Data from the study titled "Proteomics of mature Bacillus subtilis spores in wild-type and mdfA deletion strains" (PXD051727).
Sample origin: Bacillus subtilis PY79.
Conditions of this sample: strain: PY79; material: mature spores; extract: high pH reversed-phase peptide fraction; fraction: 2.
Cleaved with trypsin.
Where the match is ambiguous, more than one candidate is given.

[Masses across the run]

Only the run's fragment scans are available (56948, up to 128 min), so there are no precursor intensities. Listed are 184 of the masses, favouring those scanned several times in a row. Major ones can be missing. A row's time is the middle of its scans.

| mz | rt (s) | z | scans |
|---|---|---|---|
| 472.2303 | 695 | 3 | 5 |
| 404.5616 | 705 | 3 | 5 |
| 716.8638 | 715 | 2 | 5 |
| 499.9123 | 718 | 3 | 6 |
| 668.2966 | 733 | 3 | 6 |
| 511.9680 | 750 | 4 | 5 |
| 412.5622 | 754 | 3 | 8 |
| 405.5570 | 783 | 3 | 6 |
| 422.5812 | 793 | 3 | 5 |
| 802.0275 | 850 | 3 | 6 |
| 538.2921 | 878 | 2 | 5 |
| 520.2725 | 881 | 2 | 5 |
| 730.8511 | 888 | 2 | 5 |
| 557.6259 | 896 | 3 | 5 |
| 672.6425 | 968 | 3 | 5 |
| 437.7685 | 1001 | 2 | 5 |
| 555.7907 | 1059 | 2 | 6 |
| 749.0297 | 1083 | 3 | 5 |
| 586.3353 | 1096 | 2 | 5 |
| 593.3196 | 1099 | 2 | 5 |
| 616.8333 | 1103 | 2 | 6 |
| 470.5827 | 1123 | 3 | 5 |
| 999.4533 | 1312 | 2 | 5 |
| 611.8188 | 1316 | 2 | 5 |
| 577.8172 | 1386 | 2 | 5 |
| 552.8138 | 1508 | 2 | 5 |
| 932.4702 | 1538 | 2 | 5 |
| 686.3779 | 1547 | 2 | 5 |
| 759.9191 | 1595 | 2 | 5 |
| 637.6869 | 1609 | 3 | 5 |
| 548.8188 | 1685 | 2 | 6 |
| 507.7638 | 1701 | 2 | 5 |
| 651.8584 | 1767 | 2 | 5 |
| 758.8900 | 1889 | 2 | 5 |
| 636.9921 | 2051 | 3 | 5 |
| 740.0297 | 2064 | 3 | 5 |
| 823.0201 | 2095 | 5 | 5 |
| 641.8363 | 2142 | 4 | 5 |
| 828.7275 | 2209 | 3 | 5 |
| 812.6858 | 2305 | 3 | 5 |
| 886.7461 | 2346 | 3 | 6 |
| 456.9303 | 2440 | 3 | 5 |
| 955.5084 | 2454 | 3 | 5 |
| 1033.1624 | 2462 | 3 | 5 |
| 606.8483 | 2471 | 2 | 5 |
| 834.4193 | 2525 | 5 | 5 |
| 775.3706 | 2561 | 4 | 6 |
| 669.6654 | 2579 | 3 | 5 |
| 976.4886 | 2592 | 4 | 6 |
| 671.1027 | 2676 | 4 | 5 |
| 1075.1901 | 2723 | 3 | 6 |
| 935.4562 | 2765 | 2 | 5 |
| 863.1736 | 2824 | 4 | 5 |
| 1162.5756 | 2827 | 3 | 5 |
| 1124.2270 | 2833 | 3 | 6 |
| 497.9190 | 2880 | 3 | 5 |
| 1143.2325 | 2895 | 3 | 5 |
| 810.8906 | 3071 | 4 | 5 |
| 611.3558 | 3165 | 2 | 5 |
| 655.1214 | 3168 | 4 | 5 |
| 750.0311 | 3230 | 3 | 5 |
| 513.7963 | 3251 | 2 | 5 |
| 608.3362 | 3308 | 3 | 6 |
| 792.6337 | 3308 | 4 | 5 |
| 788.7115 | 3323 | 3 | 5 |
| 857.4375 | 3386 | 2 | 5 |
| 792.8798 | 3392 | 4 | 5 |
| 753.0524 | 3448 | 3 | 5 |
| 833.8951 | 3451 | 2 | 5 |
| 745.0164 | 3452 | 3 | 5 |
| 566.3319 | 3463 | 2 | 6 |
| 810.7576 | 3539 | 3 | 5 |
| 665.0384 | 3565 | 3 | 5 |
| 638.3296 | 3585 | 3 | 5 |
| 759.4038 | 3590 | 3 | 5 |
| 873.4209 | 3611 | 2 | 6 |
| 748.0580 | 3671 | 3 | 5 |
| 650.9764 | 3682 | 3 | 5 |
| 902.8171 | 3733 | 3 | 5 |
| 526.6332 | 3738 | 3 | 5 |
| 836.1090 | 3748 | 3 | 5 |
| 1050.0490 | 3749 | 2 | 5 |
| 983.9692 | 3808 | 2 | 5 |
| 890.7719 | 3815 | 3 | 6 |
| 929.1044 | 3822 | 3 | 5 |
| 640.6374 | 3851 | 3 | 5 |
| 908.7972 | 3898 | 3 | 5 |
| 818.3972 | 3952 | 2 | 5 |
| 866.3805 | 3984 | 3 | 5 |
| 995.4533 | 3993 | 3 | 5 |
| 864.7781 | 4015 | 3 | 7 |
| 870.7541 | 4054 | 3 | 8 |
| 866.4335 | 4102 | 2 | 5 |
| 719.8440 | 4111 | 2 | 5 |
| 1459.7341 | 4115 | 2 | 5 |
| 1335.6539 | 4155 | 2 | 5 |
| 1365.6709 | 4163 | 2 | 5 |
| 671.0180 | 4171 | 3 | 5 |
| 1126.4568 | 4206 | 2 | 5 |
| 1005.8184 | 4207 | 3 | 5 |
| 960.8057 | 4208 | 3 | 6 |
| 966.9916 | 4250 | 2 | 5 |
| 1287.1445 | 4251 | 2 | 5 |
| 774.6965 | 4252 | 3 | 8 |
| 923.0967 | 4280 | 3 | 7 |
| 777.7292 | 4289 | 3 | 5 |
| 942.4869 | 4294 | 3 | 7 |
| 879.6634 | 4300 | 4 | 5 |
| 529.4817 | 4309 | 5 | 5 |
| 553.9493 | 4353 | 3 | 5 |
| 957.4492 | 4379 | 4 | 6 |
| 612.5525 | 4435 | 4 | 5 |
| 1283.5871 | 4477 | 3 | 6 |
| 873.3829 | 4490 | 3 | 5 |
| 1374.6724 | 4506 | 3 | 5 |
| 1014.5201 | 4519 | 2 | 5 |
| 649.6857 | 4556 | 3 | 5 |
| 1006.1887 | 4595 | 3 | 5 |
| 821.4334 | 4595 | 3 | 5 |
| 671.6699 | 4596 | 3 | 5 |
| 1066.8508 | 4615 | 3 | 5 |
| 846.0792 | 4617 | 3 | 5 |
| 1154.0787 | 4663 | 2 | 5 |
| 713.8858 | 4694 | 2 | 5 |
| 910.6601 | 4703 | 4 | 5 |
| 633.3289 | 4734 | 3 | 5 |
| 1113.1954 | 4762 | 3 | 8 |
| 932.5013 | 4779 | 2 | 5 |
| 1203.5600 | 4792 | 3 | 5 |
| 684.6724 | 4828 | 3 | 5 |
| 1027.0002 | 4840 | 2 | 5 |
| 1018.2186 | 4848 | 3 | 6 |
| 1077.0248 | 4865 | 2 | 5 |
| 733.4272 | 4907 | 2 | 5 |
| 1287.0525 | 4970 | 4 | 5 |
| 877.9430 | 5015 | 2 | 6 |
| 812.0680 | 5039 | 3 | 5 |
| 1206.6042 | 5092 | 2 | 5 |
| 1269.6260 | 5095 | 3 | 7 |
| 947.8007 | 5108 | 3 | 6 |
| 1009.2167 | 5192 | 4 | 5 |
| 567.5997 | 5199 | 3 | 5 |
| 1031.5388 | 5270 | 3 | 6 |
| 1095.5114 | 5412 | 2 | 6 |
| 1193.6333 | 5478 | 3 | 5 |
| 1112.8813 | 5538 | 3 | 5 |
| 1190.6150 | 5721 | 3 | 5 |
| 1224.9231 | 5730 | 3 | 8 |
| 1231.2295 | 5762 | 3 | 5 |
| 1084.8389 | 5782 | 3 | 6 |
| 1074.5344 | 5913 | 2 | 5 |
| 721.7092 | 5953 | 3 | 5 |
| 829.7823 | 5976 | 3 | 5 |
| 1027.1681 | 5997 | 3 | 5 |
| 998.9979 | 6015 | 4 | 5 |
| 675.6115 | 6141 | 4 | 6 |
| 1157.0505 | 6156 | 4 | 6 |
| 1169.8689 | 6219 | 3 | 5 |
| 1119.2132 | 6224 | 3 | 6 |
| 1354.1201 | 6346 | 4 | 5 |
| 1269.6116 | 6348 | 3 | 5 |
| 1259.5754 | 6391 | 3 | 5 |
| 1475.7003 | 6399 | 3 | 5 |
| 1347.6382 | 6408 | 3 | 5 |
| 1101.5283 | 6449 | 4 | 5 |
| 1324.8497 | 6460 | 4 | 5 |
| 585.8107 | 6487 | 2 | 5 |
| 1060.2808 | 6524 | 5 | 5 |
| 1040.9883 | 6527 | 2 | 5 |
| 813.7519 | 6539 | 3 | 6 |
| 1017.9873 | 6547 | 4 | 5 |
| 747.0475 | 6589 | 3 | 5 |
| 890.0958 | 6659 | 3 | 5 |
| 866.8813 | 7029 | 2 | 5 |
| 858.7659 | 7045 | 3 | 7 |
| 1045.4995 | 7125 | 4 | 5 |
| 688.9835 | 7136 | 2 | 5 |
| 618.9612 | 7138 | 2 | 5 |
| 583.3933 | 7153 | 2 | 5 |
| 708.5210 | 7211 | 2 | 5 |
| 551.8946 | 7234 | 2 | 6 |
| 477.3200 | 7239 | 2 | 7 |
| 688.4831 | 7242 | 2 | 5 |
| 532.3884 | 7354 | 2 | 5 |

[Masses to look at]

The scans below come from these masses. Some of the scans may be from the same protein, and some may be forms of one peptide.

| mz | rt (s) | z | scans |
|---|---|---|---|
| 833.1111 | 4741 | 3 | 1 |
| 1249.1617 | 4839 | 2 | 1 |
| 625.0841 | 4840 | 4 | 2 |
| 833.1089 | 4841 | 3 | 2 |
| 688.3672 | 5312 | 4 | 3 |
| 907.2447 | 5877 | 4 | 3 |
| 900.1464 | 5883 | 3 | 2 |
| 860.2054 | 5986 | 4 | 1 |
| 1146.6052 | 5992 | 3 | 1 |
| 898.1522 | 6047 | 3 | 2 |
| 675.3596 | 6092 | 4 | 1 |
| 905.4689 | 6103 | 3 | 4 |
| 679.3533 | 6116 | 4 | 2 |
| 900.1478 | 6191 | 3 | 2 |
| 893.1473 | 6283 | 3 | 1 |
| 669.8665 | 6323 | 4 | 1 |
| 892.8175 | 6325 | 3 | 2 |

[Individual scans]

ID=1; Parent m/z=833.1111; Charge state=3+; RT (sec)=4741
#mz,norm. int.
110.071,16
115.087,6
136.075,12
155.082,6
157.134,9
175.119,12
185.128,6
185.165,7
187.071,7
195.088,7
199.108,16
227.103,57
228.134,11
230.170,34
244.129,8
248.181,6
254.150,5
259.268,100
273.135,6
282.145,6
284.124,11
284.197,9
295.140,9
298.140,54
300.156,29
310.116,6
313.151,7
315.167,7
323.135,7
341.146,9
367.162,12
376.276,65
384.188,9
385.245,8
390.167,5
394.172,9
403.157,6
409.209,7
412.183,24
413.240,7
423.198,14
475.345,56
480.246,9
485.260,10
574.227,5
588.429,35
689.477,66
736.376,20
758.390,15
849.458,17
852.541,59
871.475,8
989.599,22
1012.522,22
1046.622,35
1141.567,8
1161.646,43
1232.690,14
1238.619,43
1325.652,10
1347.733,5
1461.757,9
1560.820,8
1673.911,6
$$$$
Annotation:
- 110.071: immonium H
- 136.075: immonium Y
- 155.082: int. GP
- 157.134: int. AI-28
- 185.128: int. AI
- 187.071: int. EG
- 195.088: int. GH
- 199.108: int. PE-28
- 227.103: int. PE
- 230.170: cleaved tag
- 282.145: int. IEG-18
- 284.124: int. GPE
- 284.197: int. GIL
- 298.140: int. PEA
- 300.156: int. IEG
- 310.116: int. DGH
- 313.151: a4
- 323.135: b4-18
- 341.146: b4
- 376.276: y1
- 384.188: a5
- 394.172: b5-18
- 412.183: b5
- 413.240: int. IEGI
- 475.345: y2
- 588.429: y3
- 689.477: y4
- 852.541: y5
- 989.599: y6
- 1046.622: y7
- 1161.646: y8
- 1232.690: y9
- 1461.757: y11
- 1560.820: y12
- 1673.911: y13
Top hit: GGPEAIEGILVDNADGHYTIVK[TMT6plex]
Confidence in the match: 0.99
From: Spore coat protein B (cotB, P07789)

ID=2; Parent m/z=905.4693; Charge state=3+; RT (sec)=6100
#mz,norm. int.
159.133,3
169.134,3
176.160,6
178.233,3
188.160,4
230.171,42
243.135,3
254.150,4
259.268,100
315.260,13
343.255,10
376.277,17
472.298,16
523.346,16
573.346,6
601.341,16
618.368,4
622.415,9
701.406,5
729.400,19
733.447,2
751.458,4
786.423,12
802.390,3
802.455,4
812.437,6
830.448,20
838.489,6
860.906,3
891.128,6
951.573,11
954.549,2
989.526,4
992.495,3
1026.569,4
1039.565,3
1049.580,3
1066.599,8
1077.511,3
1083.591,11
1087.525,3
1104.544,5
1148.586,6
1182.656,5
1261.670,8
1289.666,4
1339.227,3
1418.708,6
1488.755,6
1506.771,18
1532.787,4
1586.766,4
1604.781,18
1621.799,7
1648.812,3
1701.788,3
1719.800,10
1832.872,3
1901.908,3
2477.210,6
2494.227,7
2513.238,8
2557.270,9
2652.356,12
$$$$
Annotation:
- 230.171: cleaved tag
- 254.150: int. PVG
- 315.260: a1
- 343.255: b1
- 376.277: y1
- 472.298: b2
- 523.346: y2
- 573.346: a3
- 601.341: b3
- 622.415: y3
- 701.406: a4
- 729.400: b4
- 733.447: y4-18
- 751.458: y4
- 802.455: a5
- 812.437: b5-18
- 830.448: b5
- 838.489: y5
- 951.573: y6
- 1026.569: b7
- 1049.580: y7-17
- 1066.599: y7
- 1083.591: b8
- 1182.656: b9
- 1648.812: b13
Top hit: [TMT6plex]-IEEQTPVGVLEADDLSEVFK[TMT6plex] + a potassium ion in place of a proton (+37.956 Da) (site open)
Confidence in the match: 0.90
From: Spore coat protein B (cotB, P07789)

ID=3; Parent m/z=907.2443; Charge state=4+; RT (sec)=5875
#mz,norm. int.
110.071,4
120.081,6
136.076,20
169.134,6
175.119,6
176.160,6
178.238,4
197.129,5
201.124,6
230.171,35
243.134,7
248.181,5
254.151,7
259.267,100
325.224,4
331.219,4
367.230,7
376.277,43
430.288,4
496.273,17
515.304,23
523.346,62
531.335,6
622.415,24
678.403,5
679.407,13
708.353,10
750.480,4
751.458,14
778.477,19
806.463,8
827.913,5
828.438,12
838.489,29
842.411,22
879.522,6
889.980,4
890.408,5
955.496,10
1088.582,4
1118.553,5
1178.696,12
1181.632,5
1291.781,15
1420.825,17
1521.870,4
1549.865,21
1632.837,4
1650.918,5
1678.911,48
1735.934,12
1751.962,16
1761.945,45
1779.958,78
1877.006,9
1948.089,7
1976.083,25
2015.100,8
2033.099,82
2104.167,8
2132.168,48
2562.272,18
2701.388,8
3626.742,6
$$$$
Against scan 2, this peptide measures about 911.56 Da heavier. The peaks in common include scan 2's y1, y2, y3, y4 and y5.
Annotation:
- 110.071: immonium H
- 120.081: immonium F
- 169.134: int. PV-28
- 197.129: int. PV
- 201.124: int. LS
- 230.171: cleaved tag
- 243.134: int. IE
- 254.151: int. PVG
- 367.230: b1
- 376.277: y1
- 496.273: b2
- 523.346: y2
- 622.415: y3
- 708.353: b4
- 751.458: y4
- 838.489: y5
- 1178.696: b6
- 1181.632: y8
- 1291.781: b7
- 1420.825: b8
- 1521.870: a9
- 1549.865: b9
- 1650.918: a10
- 1678.911: b10
- 1751.962: a11
- 1761.945: b11-18
- 1779.958: b11
- 1877.006: b12
- 1948.089: a13
- 1976.083: b13
- 2015.100: b14-18
- 2033.099: b14
- 2104.167: a15
- 2132.168: b15
Top hit: [TMT6plex]-HEPDLK[TMT6plex]IEEQ[Deamidated]TPVGVLEADDLSEVFK[TMT6plex]
Confidence in the match: 0.98
From: Spore coat protein B (cotB, P07789)

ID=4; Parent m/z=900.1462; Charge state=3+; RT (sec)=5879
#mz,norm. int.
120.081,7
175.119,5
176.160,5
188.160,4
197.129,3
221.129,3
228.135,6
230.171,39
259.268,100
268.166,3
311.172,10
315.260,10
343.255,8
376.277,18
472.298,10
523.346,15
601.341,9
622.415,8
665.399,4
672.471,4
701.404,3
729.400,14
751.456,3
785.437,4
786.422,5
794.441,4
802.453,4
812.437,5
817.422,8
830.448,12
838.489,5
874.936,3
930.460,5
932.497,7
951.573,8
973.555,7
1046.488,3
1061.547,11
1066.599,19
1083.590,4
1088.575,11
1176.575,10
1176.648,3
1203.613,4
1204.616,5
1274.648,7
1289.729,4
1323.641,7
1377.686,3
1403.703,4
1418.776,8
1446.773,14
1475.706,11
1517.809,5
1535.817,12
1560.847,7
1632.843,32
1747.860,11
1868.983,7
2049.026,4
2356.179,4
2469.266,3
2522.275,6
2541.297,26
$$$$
Relative to scan 2, this peptide measures about 15.97 Da lighter. The peaks in common include scan 2's b8, y1, y2, y3, y4, y5, y6 and y7. Shifted by that mass: scan 2's b13 to 1632.843.
Annotation:
- 120.081: immonium F
- 230.171: cleaved tag
- 315.260: a1
- 343.255: b1
- 376.277: y1
- 472.298: b2
- 523.346: y2
- 601.341: b3
- 622.415: y3
- 701.404: a4
- 729.400: b4
- 751.456: y4
- 802.453: a5
- 812.437: b5-18
- 830.448: b5
- 838.489: y5
- 951.573: y6
- 1066.599: y7
- 1083.590: b8
- 1418.776: a11
- 1446.773: b11
- 1517.809: b12
- 1632.843: b13
- 1747.860: b14
- 1868.983: y15
- 2356.179: y19
Top hit: [TMT6plex]-IEEQTPVGVLEADDLSEVFK[TMT6plex], carrying a sodium ion in place of a proton (+21.982 Da) at an undetermined site
Confidence in the match: 0.90
From: Spore coat protein B (cotB, P07789)

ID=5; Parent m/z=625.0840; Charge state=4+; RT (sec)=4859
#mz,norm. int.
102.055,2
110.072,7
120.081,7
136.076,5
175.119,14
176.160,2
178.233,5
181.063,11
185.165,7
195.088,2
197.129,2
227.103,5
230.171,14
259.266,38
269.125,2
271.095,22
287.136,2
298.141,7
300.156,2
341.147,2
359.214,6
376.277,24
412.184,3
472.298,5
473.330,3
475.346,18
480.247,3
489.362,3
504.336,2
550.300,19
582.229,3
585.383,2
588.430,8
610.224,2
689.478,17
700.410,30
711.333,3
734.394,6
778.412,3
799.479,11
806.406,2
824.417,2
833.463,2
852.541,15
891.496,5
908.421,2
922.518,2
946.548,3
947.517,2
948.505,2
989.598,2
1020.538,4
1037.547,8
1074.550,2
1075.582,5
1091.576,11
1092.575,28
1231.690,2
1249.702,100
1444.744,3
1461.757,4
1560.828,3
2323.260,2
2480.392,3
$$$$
The same neutral mass as scan 1, at another charge, but 2 min later. Recurring here: scan 1's y1, y2, y3, y4, y5, y6, y11 and y12.
Annotation:
- 102.055: immonium E
- 110.072: immonium H
- 136.076: immonium Y
- 230.171: cleaved tag
- 298.141: int. PEA
- 300.156: int. IEG
- 341.147: b4
- 376.277: y1
- 412.184: b5
- 475.346: y2
- 588.430: y3
- 689.478: y4
- 711.333: b8
- 806.406: b9-18
- 824.417: b9
- 852.541: y5
- 922.518: y15^2
- 989.598: y6
- 1461.757: y11
- 1560.828: y12
Top hit: GGPEAIEGILVDNADGHYTIVK[TMT6plex]
Confidence in the match: 0.99
From: Spore coat protein B (cotB, P07789)

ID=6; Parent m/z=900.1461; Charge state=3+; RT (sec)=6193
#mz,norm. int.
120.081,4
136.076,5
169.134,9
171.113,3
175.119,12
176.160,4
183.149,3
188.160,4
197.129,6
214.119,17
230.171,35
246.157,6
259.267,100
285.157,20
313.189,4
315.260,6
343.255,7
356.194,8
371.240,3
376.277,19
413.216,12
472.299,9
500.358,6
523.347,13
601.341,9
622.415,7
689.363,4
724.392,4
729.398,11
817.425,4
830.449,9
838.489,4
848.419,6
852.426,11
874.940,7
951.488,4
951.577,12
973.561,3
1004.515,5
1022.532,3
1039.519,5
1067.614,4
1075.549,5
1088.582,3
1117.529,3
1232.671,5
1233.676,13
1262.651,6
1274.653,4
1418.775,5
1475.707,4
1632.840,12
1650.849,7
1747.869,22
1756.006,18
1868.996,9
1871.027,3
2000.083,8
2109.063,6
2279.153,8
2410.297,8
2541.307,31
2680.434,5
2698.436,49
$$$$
Same precursor as scan 4, but 5 min later. A modification may sit on another residue here, which would move the fragments between the two sites. Shared peaks include that scan's b5, b14, y1, y2, y3, y5, y6 and y15.
Annotation:
- 120.081: immonium F
- 230.171: cleaved tag
- 315.260: a1
- 343.255: b1
- 376.277: y1
- 472.299: b2
- 523.347: y2
- 601.341: b3
- 622.415: y3
- 729.398: b4
- 830.449: b5
- 838.489: y5
- 951.577: y6
- 1088.582: y7
- 1274.653: y9
- 1747.869: b14
- 1868.996: y15
- 2698.436: prec
Top hit: [TMT6plex]-IEEQTPVGVLEADDLSEVFK[TMT6plex] with a sodium ion in place of a proton (+21.982 Da); the site is not settled
Confidence in the match: 0.90
From: Spore coat protein B (cotB, P07789)

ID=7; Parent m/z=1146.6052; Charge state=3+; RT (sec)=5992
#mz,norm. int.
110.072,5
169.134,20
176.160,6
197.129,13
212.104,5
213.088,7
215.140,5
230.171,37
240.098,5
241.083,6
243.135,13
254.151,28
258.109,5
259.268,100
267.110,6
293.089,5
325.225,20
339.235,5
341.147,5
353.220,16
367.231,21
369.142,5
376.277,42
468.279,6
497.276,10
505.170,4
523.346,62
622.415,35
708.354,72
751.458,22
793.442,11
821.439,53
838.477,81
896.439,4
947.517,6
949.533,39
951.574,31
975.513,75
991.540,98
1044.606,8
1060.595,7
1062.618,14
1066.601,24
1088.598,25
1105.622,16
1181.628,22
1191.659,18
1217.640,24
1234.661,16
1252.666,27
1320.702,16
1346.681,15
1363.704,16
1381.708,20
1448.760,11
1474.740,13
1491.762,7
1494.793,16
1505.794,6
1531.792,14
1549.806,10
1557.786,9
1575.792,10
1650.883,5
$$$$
Annotation: no ion series assigned
Top hit: no reliable match

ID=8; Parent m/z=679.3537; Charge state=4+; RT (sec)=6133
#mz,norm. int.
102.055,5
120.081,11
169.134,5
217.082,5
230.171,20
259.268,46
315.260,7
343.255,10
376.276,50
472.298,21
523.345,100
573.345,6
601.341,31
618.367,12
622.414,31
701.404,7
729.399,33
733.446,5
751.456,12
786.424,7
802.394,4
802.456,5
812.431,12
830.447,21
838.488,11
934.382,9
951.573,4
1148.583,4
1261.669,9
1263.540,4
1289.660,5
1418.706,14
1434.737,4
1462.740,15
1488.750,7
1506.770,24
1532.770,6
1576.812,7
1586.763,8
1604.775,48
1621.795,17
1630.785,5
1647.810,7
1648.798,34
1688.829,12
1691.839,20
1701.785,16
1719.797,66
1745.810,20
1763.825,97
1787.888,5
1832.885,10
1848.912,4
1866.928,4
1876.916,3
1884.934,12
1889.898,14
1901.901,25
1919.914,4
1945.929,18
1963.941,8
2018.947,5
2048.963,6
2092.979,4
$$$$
The same neutral mass as scan 2, at another charge. The peaks in common include scan 2's b5, b13, y1, y2, y3, y4, y5 and y6.
Annotation:
- 102.055: immonium E
- 120.081: immonium F
- 217.082: int. SE
- 230.171: cleaved tag
- 315.260: a1
- 343.255: b1
- 376.276: y1
- 472.298: b2
- 523.345: y2
- 573.345: a3
- 601.341: b3
- 622.414: y3
- 701.404: a4
- 729.399: b4
- 733.446: y4-18
- 751.456: y4
- 802.456: a5
- 812.431: b5-18
- 830.447: b5
- 838.488: y5
- 951.573: y6
- 1434.737: a11
- 1462.740: b11
- 1630.785: b13-18
- 1648.798: b13
- 1688.829: y13
- 1745.810: b14-18
- 1763.825: b14
- 1848.912: a15
- 1876.916: b15
- 1945.929: b16-18
- 1963.941: b16
- 2092.979: b17
Top hit: [TMT6plex]-IEEQTPVGVLEADDLSEVFK[TMT6plex] and a potassium ion in place of a proton (+37.956 Da), position not fixed by the fragments
Confidence in the match: 0.90
From: Spore coat protein B (cotB, P07789)

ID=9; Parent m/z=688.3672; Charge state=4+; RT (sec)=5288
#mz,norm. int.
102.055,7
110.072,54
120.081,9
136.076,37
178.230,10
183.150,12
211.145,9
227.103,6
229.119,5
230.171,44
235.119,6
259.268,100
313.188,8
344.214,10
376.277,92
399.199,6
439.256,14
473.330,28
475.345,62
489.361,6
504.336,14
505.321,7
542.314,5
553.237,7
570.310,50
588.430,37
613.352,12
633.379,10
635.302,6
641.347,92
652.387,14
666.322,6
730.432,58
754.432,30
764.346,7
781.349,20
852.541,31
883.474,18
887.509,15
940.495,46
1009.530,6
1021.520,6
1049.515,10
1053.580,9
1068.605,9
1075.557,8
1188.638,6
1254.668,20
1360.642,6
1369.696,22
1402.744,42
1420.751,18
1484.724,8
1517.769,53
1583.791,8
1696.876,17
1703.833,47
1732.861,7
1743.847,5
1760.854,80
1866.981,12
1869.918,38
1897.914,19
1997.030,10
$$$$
Against scan 1, the neutral mass is about 253.13 Da heavier. The peaks in common include that scan's y1, y2, y3 and y5.
Annotation:
- 102.055: immonium E
- 110.072: immonium H
- 136.076: immonium Y
- 230.171: cleaved tag
- 344.214: b2
- 376.277: y1
- 475.345: y2
- 542.314: a4
- 570.310: b4
- 588.430: y3
- 613.352: a5
- 641.347: b5
- 754.432: b6
- 852.541: y5
- 883.474: b7
- 940.495: b8
- 1053.580: b9
- 1743.847: b16-18
- 1997.030: y16
Top hit: [TMT6plex]-GGPEAIEGILVDNADGHYTIVK[TMT6plex] + an aluminium ion in place of three protons (+23.958 Da) (site open)
Confidence in the match: 0.90
From: Spore coat protein B (cotB, P07789)

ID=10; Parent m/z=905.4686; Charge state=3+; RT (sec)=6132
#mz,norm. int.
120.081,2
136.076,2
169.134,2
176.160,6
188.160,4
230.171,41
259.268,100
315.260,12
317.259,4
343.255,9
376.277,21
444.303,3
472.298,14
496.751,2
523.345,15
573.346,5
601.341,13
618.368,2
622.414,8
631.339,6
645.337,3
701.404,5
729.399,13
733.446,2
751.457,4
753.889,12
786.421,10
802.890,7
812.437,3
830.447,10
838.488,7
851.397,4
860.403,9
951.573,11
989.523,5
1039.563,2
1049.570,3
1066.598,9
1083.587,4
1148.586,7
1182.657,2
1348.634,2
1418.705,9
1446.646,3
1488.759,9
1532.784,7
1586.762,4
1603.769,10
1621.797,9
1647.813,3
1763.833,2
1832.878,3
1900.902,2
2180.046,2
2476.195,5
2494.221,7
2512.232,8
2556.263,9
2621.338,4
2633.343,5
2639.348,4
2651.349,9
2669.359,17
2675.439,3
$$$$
Same neutral mass as scan 8, at another charge and at about the same time. A modification may sit on another residue here, which would move the fragments between the two sites. The peaks in common include scan 8's b5, b14, y1, y2, y3, y4, y5 and y6.
Annotation:
- 120.081: immonium F
- 230.171: cleaved tag
- 315.260: a1
- 343.255: b1
- 376.277: y1
- 444.303: a2
- 472.298: b2
- 523.345: y2
- 573.346: a3
- 601.341: b3
- 622.414: y3
- 701.404: a4
- 729.399: b4
- 733.446: y4-18
- 751.457: y4
- 812.437: b5-18
- 830.447: b5
- 838.488: y5
- 951.573: y6
- 1049.570: y7-17
- 1066.598: y7
- 1083.587: b8
- 1182.657: b9
- 1763.833: b14
Top hit: [TMT6plex]-IEEQTPVGVLEADDLSEVFK[TMT6plex] with a calcium ion in place of two protons (+37.947 Da); the site is not settled
Confidence in the match: 0.90
From: Spore coat protein B (cotB, P07789)

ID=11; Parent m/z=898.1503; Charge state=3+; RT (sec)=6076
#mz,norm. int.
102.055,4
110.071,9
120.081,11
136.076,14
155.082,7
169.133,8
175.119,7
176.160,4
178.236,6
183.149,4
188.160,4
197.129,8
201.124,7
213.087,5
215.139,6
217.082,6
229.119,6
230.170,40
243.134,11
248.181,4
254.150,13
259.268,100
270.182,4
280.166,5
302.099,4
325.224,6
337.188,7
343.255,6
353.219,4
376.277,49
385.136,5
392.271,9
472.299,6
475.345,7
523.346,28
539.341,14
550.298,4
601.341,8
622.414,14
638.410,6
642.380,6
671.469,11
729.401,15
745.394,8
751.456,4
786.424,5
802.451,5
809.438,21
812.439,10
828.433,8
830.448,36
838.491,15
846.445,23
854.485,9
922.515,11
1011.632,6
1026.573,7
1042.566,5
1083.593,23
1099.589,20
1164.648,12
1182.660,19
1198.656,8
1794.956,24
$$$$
Relative to scan 6, this peptide measures about 5.99 Da lighter. Recurring here: scan 6's b2, b3, b4, b5, y1, y2, y3 and y5.
Annotation:
- 102.055: immonium E
- 120.081: immonium F
- 230.170: cleaved tag
- 270.182: int. GVL
- 302.099: int. ADD
- 343.255: b1
- 376.277: y1
- 472.299: b2
- 523.346: y2
- 601.341: b3
- 622.414: y3
- 729.401: b4
- 751.456: y4
- 802.451: a5
- 812.439: b5-18
- 830.448: b5
- 838.491: y5
- 1042.566: b7
- 1099.589: b8
- 1198.656: b9
Top hit: [TMT6plex]-IEEQTP[Oxidation]VGVLEADDLSEVFK[TMT6plex]
Confidence in the match: 0.50
Alternatives: something unlisted [0.50]
From: Spore coat protein B (cotB, P07789), if the peptide is right

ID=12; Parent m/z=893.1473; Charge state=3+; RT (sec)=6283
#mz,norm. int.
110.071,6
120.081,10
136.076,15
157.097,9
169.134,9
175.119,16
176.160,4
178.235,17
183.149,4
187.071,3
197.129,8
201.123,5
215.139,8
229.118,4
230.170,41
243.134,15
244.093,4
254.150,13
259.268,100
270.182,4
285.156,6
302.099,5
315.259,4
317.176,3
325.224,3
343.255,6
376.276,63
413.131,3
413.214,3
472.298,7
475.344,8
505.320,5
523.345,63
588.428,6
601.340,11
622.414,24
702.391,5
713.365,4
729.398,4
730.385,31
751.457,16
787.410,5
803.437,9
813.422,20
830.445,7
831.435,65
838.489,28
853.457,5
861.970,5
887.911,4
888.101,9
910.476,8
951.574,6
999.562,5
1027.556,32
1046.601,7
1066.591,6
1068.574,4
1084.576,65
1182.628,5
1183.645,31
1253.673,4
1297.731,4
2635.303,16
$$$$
Compared with scan 3, the neutral mass is about 948.53 Da lighter. Shared peaks include scan 3's y1, y2, y3, y4 and y5. Shifted by that mass: scan 3's b7 to 343.255 (b1 here), b8 to 472.298 (b2 here), b9 to 601.340 (b3 here), b10 to 730.385 (b4 here), b11 to 831.435 (b5 here).
Annotation:
- 120.081: immonium F
- 157.097: int. VG
- 169.134: int. PV-28
- 187.071: int. AD
- 197.129: int. PV
- 201.123: int. LS
- 215.139: int. LE-28
- 229.118: int. DL
- 230.170: cleaved tag
- 243.134: int. LE
- 254.150: int. PVG
- 270.182: int. GVL
- 302.099: int. ADD
- 315.259: a1
- 343.255: b1
- 376.276: y1
- 472.298: b2
- 523.345: y2
- 601.340: b3
- 622.414: y3
- 702.391: a4
- 730.385: b4
- 751.457: y4
- 803.437: a5
- 813.422: b5-18
- 831.435: b5
- 838.489: y5
- 910.476: b6-18
- 951.574: y6
- 999.562: a7
- 1027.556: b7
- 1066.591: y7
- 1084.576: b8
- 1183.645: b9
Top hit: [TMT6plex]-IEEQ[Deamidated]TPVGVLEADDLSEVFK[TMT6plex]
Confidence in the match: 0.98
From: Spore coat protein B (cotB, P07789)

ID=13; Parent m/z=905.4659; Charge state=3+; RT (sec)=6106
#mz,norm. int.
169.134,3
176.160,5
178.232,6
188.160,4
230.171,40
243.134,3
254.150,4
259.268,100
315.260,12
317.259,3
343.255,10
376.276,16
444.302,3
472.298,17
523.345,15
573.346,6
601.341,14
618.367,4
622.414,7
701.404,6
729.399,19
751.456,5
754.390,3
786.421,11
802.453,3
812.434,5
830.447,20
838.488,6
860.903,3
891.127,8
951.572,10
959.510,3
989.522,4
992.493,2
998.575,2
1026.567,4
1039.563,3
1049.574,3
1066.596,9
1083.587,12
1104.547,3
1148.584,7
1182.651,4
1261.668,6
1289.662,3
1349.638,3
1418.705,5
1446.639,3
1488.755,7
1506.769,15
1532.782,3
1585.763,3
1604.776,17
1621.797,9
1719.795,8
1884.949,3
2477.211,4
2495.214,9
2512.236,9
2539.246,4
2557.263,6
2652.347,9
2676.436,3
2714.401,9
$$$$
The same precursor as scan 10 and at about the same time. A modification may sit on another residue here, which would move the fragments between the two sites. The peaks in common include scan 10's b9, y1, y2, y3, y4, y5, y6 and y7.
Annotation:
- 230.171: cleaved tag
- 254.150: int. PVG
- 315.260: a1
- 343.255: b1
- 376.276: y1
- 444.302: a2
- 472.298: b2
- 523.345: y2
- 573.346: a3
- 601.341: b3
- 622.414: y3
- 701.404: a4
- 729.399: b4
- 751.456: y4
- 802.453: a5
- 812.434: b5-18
- 830.447: b5
- 838.488: y5
- 951.572: y6
- 998.575: a7
- 1026.567: b7
- 1049.574: y7-17
- 1066.596: y7
- 1083.587: b8
- 1182.651: b9
- 1884.949: y15
- 2714.401: prec
Top hit: [TMT6plex]-IEEQTPVGVLEADDLSEVFK[TMT6plex] + a calcium ion in place of two protons (+37.947 Da) (site open)
Confidence in the match: 0.90
From: Spore coat protein B (cotB, P07789)

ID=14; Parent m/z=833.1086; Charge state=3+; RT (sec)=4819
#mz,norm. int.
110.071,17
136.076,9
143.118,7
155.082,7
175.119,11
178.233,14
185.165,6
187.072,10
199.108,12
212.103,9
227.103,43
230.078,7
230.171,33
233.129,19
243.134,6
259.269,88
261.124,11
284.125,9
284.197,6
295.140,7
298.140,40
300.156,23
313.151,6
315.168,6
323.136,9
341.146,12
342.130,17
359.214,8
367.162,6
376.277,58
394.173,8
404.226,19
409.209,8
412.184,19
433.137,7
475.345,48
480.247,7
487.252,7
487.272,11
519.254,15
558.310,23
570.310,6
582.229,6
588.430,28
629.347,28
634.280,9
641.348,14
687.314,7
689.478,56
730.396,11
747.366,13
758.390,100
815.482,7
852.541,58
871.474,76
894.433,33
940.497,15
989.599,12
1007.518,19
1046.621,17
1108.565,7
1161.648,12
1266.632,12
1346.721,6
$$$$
The same neutral mass as scan 5, at another charge. Shared peaks include scan 5's b4, b5, y1, y2, y3, y4, y5 and y6.
Annotation:
- 110.071: immonium H
- 136.076: immonium Y
- 212.103: b3
- 230.171: cleaved tag
- 284.125: int. GPE
- 284.197: int. GIL
- 298.140: int. PEA
- 300.156: int. IEG
- 313.151: a4
- 323.136: b4-18
- 341.146: b4
- 376.277: y1
- 394.173: b5-18
- 412.184: b5
- 475.345: y2
- 588.430: y3
- 689.478: y4
- 852.541: y5
- 989.599: y6
- 1046.621: y7
- 1161.648: y8
- 1346.721: y10
Top hit: GGPEAIEGILVDNADGHYTIVK[TMT6plex]
Confidence in the match: 0.99
From: Spore coat protein B (cotB, P07789)

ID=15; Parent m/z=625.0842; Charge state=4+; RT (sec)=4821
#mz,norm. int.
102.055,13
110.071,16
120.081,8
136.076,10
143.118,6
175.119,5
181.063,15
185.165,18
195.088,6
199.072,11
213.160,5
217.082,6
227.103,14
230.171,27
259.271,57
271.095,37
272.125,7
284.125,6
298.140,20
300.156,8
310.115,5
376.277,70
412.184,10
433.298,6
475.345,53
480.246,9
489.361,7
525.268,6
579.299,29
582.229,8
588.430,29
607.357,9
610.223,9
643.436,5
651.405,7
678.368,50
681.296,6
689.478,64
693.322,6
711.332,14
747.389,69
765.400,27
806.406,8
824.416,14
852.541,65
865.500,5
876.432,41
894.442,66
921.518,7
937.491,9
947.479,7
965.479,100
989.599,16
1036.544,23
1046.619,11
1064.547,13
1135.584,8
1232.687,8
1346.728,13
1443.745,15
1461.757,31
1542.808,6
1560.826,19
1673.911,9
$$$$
Same precursor as scan 5. Shared peaks include scan 5's y1, y2, y3, y4, y5, y6, y11 and y12.
Annotation:
- 102.055: immonium E
- 110.071: immonium H
- 136.076: immonium Y
- 230.171: cleaved tag
- 284.125: int. GPE
- 298.140: int. PEA
- 300.156: int. IEG
- 310.115: int. DGH
- 376.277: y1
- 412.184: b5
- 475.345: y2
- 525.268: b6
- 588.430: y3
- 689.478: y4
- 693.322: b8-18
- 711.332: b8
- 806.406: b9-18
- 824.416: b9
- 852.541: y5
- 989.599: y6
- 1046.619: y7
- 1232.687: y9
- 1346.728: y10
- 1443.745: y11-18
- 1461.757: y11
- 1542.808: y12-18
- 1560.826: y12
- 1673.911: y13
Top hit: GGPEAIEGILVDNADGHYTIVK[TMT6plex]
Confidence in the match: 0.99
From: Spore coat protein B (cotB, P07789)

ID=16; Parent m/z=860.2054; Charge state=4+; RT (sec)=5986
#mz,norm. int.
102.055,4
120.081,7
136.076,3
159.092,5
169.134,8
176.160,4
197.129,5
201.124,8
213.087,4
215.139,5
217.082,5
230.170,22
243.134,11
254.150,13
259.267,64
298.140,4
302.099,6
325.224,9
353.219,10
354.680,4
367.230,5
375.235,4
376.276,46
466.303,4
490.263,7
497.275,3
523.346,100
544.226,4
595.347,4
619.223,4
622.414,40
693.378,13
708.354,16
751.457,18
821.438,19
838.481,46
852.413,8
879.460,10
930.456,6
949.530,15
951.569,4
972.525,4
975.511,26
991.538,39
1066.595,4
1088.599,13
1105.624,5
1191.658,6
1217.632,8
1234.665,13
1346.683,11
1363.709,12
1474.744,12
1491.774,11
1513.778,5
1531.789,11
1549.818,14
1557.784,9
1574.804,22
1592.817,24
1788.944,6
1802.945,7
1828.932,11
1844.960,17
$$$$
Annotation: no ion series assigned
Top hit: unassigned

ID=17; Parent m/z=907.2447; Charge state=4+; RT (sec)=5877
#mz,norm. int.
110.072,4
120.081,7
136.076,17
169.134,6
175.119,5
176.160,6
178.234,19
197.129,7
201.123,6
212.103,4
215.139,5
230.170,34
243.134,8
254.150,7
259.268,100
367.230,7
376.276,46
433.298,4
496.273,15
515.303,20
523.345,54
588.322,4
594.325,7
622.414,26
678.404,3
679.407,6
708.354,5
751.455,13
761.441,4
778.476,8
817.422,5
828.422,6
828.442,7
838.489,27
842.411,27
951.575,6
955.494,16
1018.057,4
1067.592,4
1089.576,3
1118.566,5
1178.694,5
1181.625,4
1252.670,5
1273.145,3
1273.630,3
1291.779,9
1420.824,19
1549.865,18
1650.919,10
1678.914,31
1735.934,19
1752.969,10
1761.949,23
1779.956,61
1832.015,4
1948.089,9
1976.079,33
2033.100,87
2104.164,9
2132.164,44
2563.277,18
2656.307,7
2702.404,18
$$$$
The same precursor as scan 3 and at about the same time. The peaks in common include that scan's b14, b15, y1, y2, y3, y4, y5 and y8.
Annotation:
- 110.072: immonium H
- 120.081: immonium F
- 169.134: int. PV-28
- 197.129: int. PV
- 201.123: int. LS
- 215.139: int. IE-28
- 230.170: cleaved tag
- 243.134: int. IE
- 254.150: int. PVG
- 367.230: b1
- 376.276: y1
- 496.273: b2
- 523.345: y2
- 622.414: y3
- 708.354: b4
- 751.455: y4
- 838.489: y5
- 951.575: y6
- 1178.694: b6
- 1181.625: y8
- 1252.670: y9
- 1291.779: b7
- 1420.824: b8
- 1549.865: b9
- 1650.919: a10
- 1678.914: b10
- 1761.949: b11-18
- 1779.956: b11
- 1948.089: a13
- 1976.079: b13
- 2033.100: b14
- 2104.164: a15
- 2132.164: b15
Top hit: [TMT6plex]-HEPDLK[TMT6plex]IEEQ[Deamidated]TPVGVLEADDLSEVFK[TMT6plex]
Confidence in the match: 0.98
From: Spore coat protein B (cotB, P07789)

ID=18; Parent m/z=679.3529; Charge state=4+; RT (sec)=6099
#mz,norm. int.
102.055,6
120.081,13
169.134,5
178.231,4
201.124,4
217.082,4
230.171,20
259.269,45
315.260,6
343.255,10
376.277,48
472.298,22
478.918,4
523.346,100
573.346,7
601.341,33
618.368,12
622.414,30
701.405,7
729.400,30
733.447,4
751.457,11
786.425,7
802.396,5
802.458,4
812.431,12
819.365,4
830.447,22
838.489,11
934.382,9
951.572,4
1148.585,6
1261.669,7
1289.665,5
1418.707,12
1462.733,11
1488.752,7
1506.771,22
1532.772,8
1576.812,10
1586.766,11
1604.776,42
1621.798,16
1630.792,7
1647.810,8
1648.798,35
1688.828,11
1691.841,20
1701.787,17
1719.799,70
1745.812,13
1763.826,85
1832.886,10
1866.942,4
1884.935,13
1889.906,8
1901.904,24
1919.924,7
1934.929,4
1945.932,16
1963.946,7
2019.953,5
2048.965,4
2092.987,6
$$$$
The same precursor as scan 8. Shared peaks include scan 8's b17, y1, y2, y3, y4, y5, y6 and y13.
Annotation:
- 102.055: immonium E
- 120.081: immonium F
- 201.124: int. LS
- 217.082: int. SE
- 230.171: cleaved tag
- 315.260: a1
- 343.255: b1
- 376.277: y1
- 472.298: b2
- 523.346: y2
- 573.346: a3
- 601.341: b3
- 622.414: y3
- 701.405: a4
- 729.400: b4
- 733.447: y4-18
- 751.457: y4
- 802.458: a5
- 812.431: b5-18
- 830.447: b5
- 838.489: y5
- 951.572: y6
- 1462.733: b11
- 1630.792: b13-18
- 1648.798: b13
- 1688.828: y13
- 1745.812: b14-18
- 1763.826: b14
- 1866.942: y15-18
- 1945.932: b16-18
- 1963.946: b16
- 2092.987: b17
Top hit: [TMT6plex]-IEEQTPVGVLEADDLSEVFK[TMT6plex], carrying a potassium ion in place of a proton (+37.956 Da) at an undetermined site
Confidence in the match: 0.90
From: Spore coat protein B (cotB, P07789)

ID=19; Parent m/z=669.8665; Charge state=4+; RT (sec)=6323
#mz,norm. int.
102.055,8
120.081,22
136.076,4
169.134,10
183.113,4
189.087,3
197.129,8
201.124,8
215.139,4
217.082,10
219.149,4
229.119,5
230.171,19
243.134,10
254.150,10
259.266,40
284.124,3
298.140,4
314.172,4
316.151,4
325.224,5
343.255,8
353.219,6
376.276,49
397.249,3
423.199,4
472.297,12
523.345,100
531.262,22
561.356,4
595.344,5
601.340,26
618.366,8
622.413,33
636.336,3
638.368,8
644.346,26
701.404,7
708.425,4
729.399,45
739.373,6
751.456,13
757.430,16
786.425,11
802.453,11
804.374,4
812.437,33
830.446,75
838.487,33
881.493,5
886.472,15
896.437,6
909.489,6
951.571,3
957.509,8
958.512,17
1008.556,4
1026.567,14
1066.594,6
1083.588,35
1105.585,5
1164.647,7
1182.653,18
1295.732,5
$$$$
Against scan 12, this peptide measures about 0.98 Da lighter. Recurring here: that scan's b3, y1, y2, y3, y4, y5, y6 and y7. Moved by the same mass: scan 12's b4 to 729.399, b5 to 830.446, b7 to 1026.567, b8 to 1083.588, b9 to 1182.653.
Annotation:
- 102.055: immonium E
- 120.081: immonium F
- 169.134: int. PV-28
- 183.113: int. LS-18
- 189.087: int. SE-28
- 197.129: int. PV
- 201.124: int. LS
- 215.139: int. LE-28
- 217.082: int. SE
- 229.119: int. DL
- 230.171: cleaved tag
- 243.134: int. LE
- 254.150: int. PVG
- 298.140: int. DLS-18
- 314.172: int. LEA
- 316.151: int. DLS
- 343.255: b1
- 353.219: int. PVGV
- 376.276: y1
- 472.297: b2
- 523.345: y2
- 595.344: int. PVGVLE
- 601.340: b3
- 622.413: y3
- 701.404: a4
- 729.399: b4
- 751.456: y4
- 802.453: a5
- 812.437: b5-18
- 830.446: b5
- 838.487: y5
- 909.489: b6-18
- 951.571: y6
- 1008.556: b7-18
- 1026.567: b7
- 1066.594: y7
- 1083.588: b8
- 1164.647: b9-18
- 1182.653: b9
- 1295.732: b10
Top hit: [TMT6plex]-IEEQTPVGVLEADDLSEVFK[TMT6plex]
Confidence in the match: 0.99
From: Spore coat protein B (cotB, P07789)

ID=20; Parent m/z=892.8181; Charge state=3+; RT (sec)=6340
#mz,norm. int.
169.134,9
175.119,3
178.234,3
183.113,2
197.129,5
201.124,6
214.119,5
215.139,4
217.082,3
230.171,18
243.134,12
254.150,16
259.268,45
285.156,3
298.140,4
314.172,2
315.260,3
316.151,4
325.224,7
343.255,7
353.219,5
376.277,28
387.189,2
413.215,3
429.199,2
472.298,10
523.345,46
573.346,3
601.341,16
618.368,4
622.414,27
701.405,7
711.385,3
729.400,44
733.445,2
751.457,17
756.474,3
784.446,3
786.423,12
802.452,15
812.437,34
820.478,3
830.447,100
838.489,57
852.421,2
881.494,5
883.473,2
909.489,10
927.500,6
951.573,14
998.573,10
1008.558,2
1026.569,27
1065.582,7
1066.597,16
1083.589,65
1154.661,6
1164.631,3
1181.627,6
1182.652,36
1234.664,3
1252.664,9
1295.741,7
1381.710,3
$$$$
The same neutral mass as scan 19, in a different charge state and at about the same time. The peaks in common include scan 19's b10, y1, y2, y3, y4, y5, y6 and y7.
Annotation:
- 169.134: int. PV-28
- 183.113: int. LS-18
- 197.129: int. PV
- 201.124: int. LS
- 215.139: int. LE-28
- 217.082: int. SE
- 230.171: cleaved tag
- 243.134: int. LE
- 254.150: int. PVG
- 298.140: int. DLS-18
- 314.172: int. LEA
- 315.260: a1
- 316.151: int. DLS
- 343.255: b1
- 353.219: int. PVGV
- 376.277: y1
- 429.199: int. LEAD
- 472.298: b2
- 523.345: y2
- 573.346: a3
- 601.341: b3
- 622.414: y3
- 701.405: a4
- 711.385: b4-18
- 729.400: b4
- 733.445: y4-18
- 751.457: y4
- 802.452: a5
- 812.437: b5-18
- 820.478: y5-18
- 830.447: b5
- 838.489: y5
- 909.489: b6-18
- 927.500: b6
- 951.573: y6
- 998.573: a7
- 1008.558: b7-18
- 1026.569: b7
- 1065.582: b8-18
- 1066.597: y7
- 1083.589: b8
- 1154.661: a9
- 1181.627: y8
- 1182.652: b9
- 1234.664: y9-18
- 1252.664: y9
- 1295.741: b10
- 1381.710: y10
Top hit: [TMT6plex]-IEEQTPVGVLEADDLSEVFK[TMT6plex]
Confidence in the match: 0.99
From: Spore coat protein B (cotB, P07789)

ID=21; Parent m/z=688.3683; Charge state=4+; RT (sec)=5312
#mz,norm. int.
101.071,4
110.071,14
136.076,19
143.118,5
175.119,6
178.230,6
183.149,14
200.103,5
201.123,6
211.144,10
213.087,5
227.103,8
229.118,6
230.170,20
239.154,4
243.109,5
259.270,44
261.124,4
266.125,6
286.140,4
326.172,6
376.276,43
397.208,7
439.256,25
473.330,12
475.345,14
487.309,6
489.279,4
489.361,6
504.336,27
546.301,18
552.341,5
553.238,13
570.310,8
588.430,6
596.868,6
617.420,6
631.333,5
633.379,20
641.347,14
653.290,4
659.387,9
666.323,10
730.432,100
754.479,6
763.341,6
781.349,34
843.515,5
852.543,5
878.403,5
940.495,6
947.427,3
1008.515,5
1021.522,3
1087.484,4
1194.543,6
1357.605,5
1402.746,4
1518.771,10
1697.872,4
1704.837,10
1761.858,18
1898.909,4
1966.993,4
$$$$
The same precursor as scan 9 and at about the same time. Recurring here: that scan's b4, b5, b8, y1, y2, y3 and y5.
Annotation:
- 110.071: immonium H
- 136.076: immonium Y
- 230.170: cleaved tag
- 376.276: y1
- 475.345: y2
- 570.310: b4
- 588.430: y3
- 641.347: b5
- 852.543: y5
- 940.495: b8
- 1518.771: b13
- 1697.872: y13
- 1704.837: b15
- 1761.858: b16
- 1898.909: b17
Top hit: [TMT6plex]-GGPEAIEGILVDNADGHYTIVK[TMT6plex] and an aluminium ion in place of three protons (+23.958 Da), position not fixed by the fragments
Confidence in the match: 0.90
From: Spore coat protein B (cotB, P07789)

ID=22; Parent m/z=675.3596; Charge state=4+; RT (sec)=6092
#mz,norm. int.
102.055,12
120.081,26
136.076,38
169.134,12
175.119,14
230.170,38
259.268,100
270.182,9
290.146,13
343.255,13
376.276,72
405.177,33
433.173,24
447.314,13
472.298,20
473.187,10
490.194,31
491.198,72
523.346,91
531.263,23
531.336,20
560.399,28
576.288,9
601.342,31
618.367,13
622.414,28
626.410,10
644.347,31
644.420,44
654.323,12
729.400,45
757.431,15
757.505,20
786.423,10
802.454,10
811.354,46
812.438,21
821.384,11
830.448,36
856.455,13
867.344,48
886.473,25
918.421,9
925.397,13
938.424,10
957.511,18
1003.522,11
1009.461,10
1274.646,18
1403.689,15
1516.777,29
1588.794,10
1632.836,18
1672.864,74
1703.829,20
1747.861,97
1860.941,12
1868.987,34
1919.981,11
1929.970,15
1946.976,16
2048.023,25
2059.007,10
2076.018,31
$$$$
The same neutral mass as scan 6, in a different charge state, but 2 min earlier. A modification may sit on another residue here, which would move the fragments between the two sites. Shared peaks include scan 6's b4, b5, b14, y1, y2, y3, y9 and y15.
Annotation:
- 102.055: immonium E
- 120.081: immonium F
- 230.170: cleaved tag
- 270.182: int. GVL
- 343.255: b1
- 376.276: y1
- 472.298: b2
- 523.346: y2
- 601.342: b3
- 622.414: y3
- 729.400: b4
- 802.454: a5
- 812.438: b5-18
- 830.448: b5
- 886.473: y14^2
- 1274.646: y9
- 1403.689: y10
- 1516.777: y11
- 1632.836: b13
- 1672.864: y13
- 1747.861: b14
- 1860.941: b15
- 1868.987: y15
- 1929.970: b16-18
- 2059.007: b17-18
Top hit: [TMT6plex]-IEEQTPVGVLEADDLSEVFK[TMT6plex] and a sodium ion in place of a proton (+21.982 Da), position not fixed by the fragments
Confidence in the match: 0.90
From: Spore coat protein B (cotB, P07789)

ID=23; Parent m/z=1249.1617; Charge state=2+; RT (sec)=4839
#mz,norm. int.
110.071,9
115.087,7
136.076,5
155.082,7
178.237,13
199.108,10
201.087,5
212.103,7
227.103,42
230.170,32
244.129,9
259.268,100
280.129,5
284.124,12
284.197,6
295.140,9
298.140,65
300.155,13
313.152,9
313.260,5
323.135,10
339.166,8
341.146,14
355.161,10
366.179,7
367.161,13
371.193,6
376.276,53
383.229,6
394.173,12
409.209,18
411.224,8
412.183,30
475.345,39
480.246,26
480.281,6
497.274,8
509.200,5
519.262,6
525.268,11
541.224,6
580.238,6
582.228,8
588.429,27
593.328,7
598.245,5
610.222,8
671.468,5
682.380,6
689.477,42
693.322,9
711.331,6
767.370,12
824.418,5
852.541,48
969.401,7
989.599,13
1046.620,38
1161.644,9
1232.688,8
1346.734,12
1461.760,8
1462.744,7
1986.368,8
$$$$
Same neutral mass as scan 15, in a different charge state and at about the same time. The peaks in common include that scan's y3, y4, y5, y6, y7, y9, y10 and y11.
Annotation:
- 110.071: immonium H
- 136.076: immonium Y
- 155.082: int. GP
- 199.108: int. PE-28
- 201.087: int. EA
- 212.103: b3
- 227.103: int. PE
- 230.170: cleaved tag
- 280.129: int. PEA-18
- 284.124: int. GPE
- 284.197: int. GIL
- 298.140: int. PEA
- 300.155: int. IEG
- 313.152: a4
- 323.135: b4-18
- 341.146: b4
- 355.161: int. GPEA
- 371.193: int. AIEG
- 376.276: y1
- 394.173: b5-18
- 411.224: int. PEAI
- 412.183: b5
- 475.345: y2
- 497.274: a6
- 525.268: b6
- 588.429: y3
- 671.468: y4-18
- 689.477: y4
- 693.322: b8-18
- 711.331: b8
- 824.418: b9
- 852.541: y5
- 989.599: y6
- 1046.620: y7
- 1161.644: y8
- 1232.688: y9
- 1346.734: y10
- 1461.760: y11
Top hit: GGPEAIEGILVDNADGHYTIVK[TMT6plex]
Confidence in the match: 0.99
From: Spore coat protein B (cotB, P07789)

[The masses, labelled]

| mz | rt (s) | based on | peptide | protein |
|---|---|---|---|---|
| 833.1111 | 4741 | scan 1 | GGPEAIEGILVDNADGHYTIVK[TMT6plex] | cotB |
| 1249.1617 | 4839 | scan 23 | GGPEAIEGILVDNADGHYTIVK[TMT6plex] | cotB |
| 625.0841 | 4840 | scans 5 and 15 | GGPEAIEGILVDNADGHYTIVK[TMT6plex] | cotB |
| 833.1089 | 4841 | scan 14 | GGPEAIEGILVDNADGHYTIVK[TMT6plex] | cotB |
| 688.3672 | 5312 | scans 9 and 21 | [TMT6plex]-GGPEAIEGILVDNADGHYTIVK[TMT6plex] with an aluminium ion in place of three protons (+23.958 Da); the site is not settled | cotB |
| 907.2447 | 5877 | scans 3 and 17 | [TMT6plex]-HEPDLK[TMT6plex]IEEQ[Deamidated]TPVGVLEADDLSEVFK[TMT6plex] | cotB |
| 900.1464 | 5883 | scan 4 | [TMT6plex]-IEEQTPVGVLEADDLSEVFK[TMT6plex] with a sodium ion in place of a proton (+21.982 Da) (unlocalised) | cotB |
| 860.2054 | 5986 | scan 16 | unassigned | - |
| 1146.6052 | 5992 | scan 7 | unassigned | - |
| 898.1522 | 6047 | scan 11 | [TMT6plex]-IEEQTP[Oxidation]VGVLEADDLSEVFK[TMT6plex] (uncertain) | cotB, if the peptide is right |
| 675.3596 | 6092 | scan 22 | [TMT6plex]-IEEQTPVGVLEADDLSEVFK[TMT6plex], carrying a sodium ion in place of a proton (+21.982 Da) at an undetermined site | cotB |
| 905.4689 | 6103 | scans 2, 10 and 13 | [TMT6plex]-IEEQTPVGVLEADDLSEVFK[TMT6plex] + a potassium ion in place of a proton (+37.956 Da) (site open) | cotB |
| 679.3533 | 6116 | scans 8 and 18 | [TMT6plex]-IEEQTPVGVLEADDLSEVFK[TMT6plex] with a potassium ion in place of a proton (+37.956 Da) (unlocalised) | cotB |
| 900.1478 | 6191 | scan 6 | [TMT6plex]-IEEQTPVGVLEADDLSEVFK[TMT6plex] and a sodium ion in place of a proton (+21.982 Da), position not fixed by the fragments | cotB |
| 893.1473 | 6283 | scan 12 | [TMT6plex]-IEEQ[Deamidated]TPVGVLEADDLSEVFK[TMT6plex] | cotB |
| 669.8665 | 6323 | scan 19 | [TMT6plex]-IEEQTPVGVLEADDLSEVFK[TMT6plex] | cotB |
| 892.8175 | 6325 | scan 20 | [TMT6plex]-IEEQTPVGVLEADDLSEVFK[TMT6plex] | cotB |

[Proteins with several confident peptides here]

- Scans 1, 2, 3, 4, 5, 6, 8, 9, 10, 12, 13, 14, 15, 17, 18, 19, 20, 21, 22 and 23: 3 peptides of Spore coat protein B (cotB, P07789). These scans cover residues 148-173 and 185-206 of its 380 residues. Scan 11 may belong here too.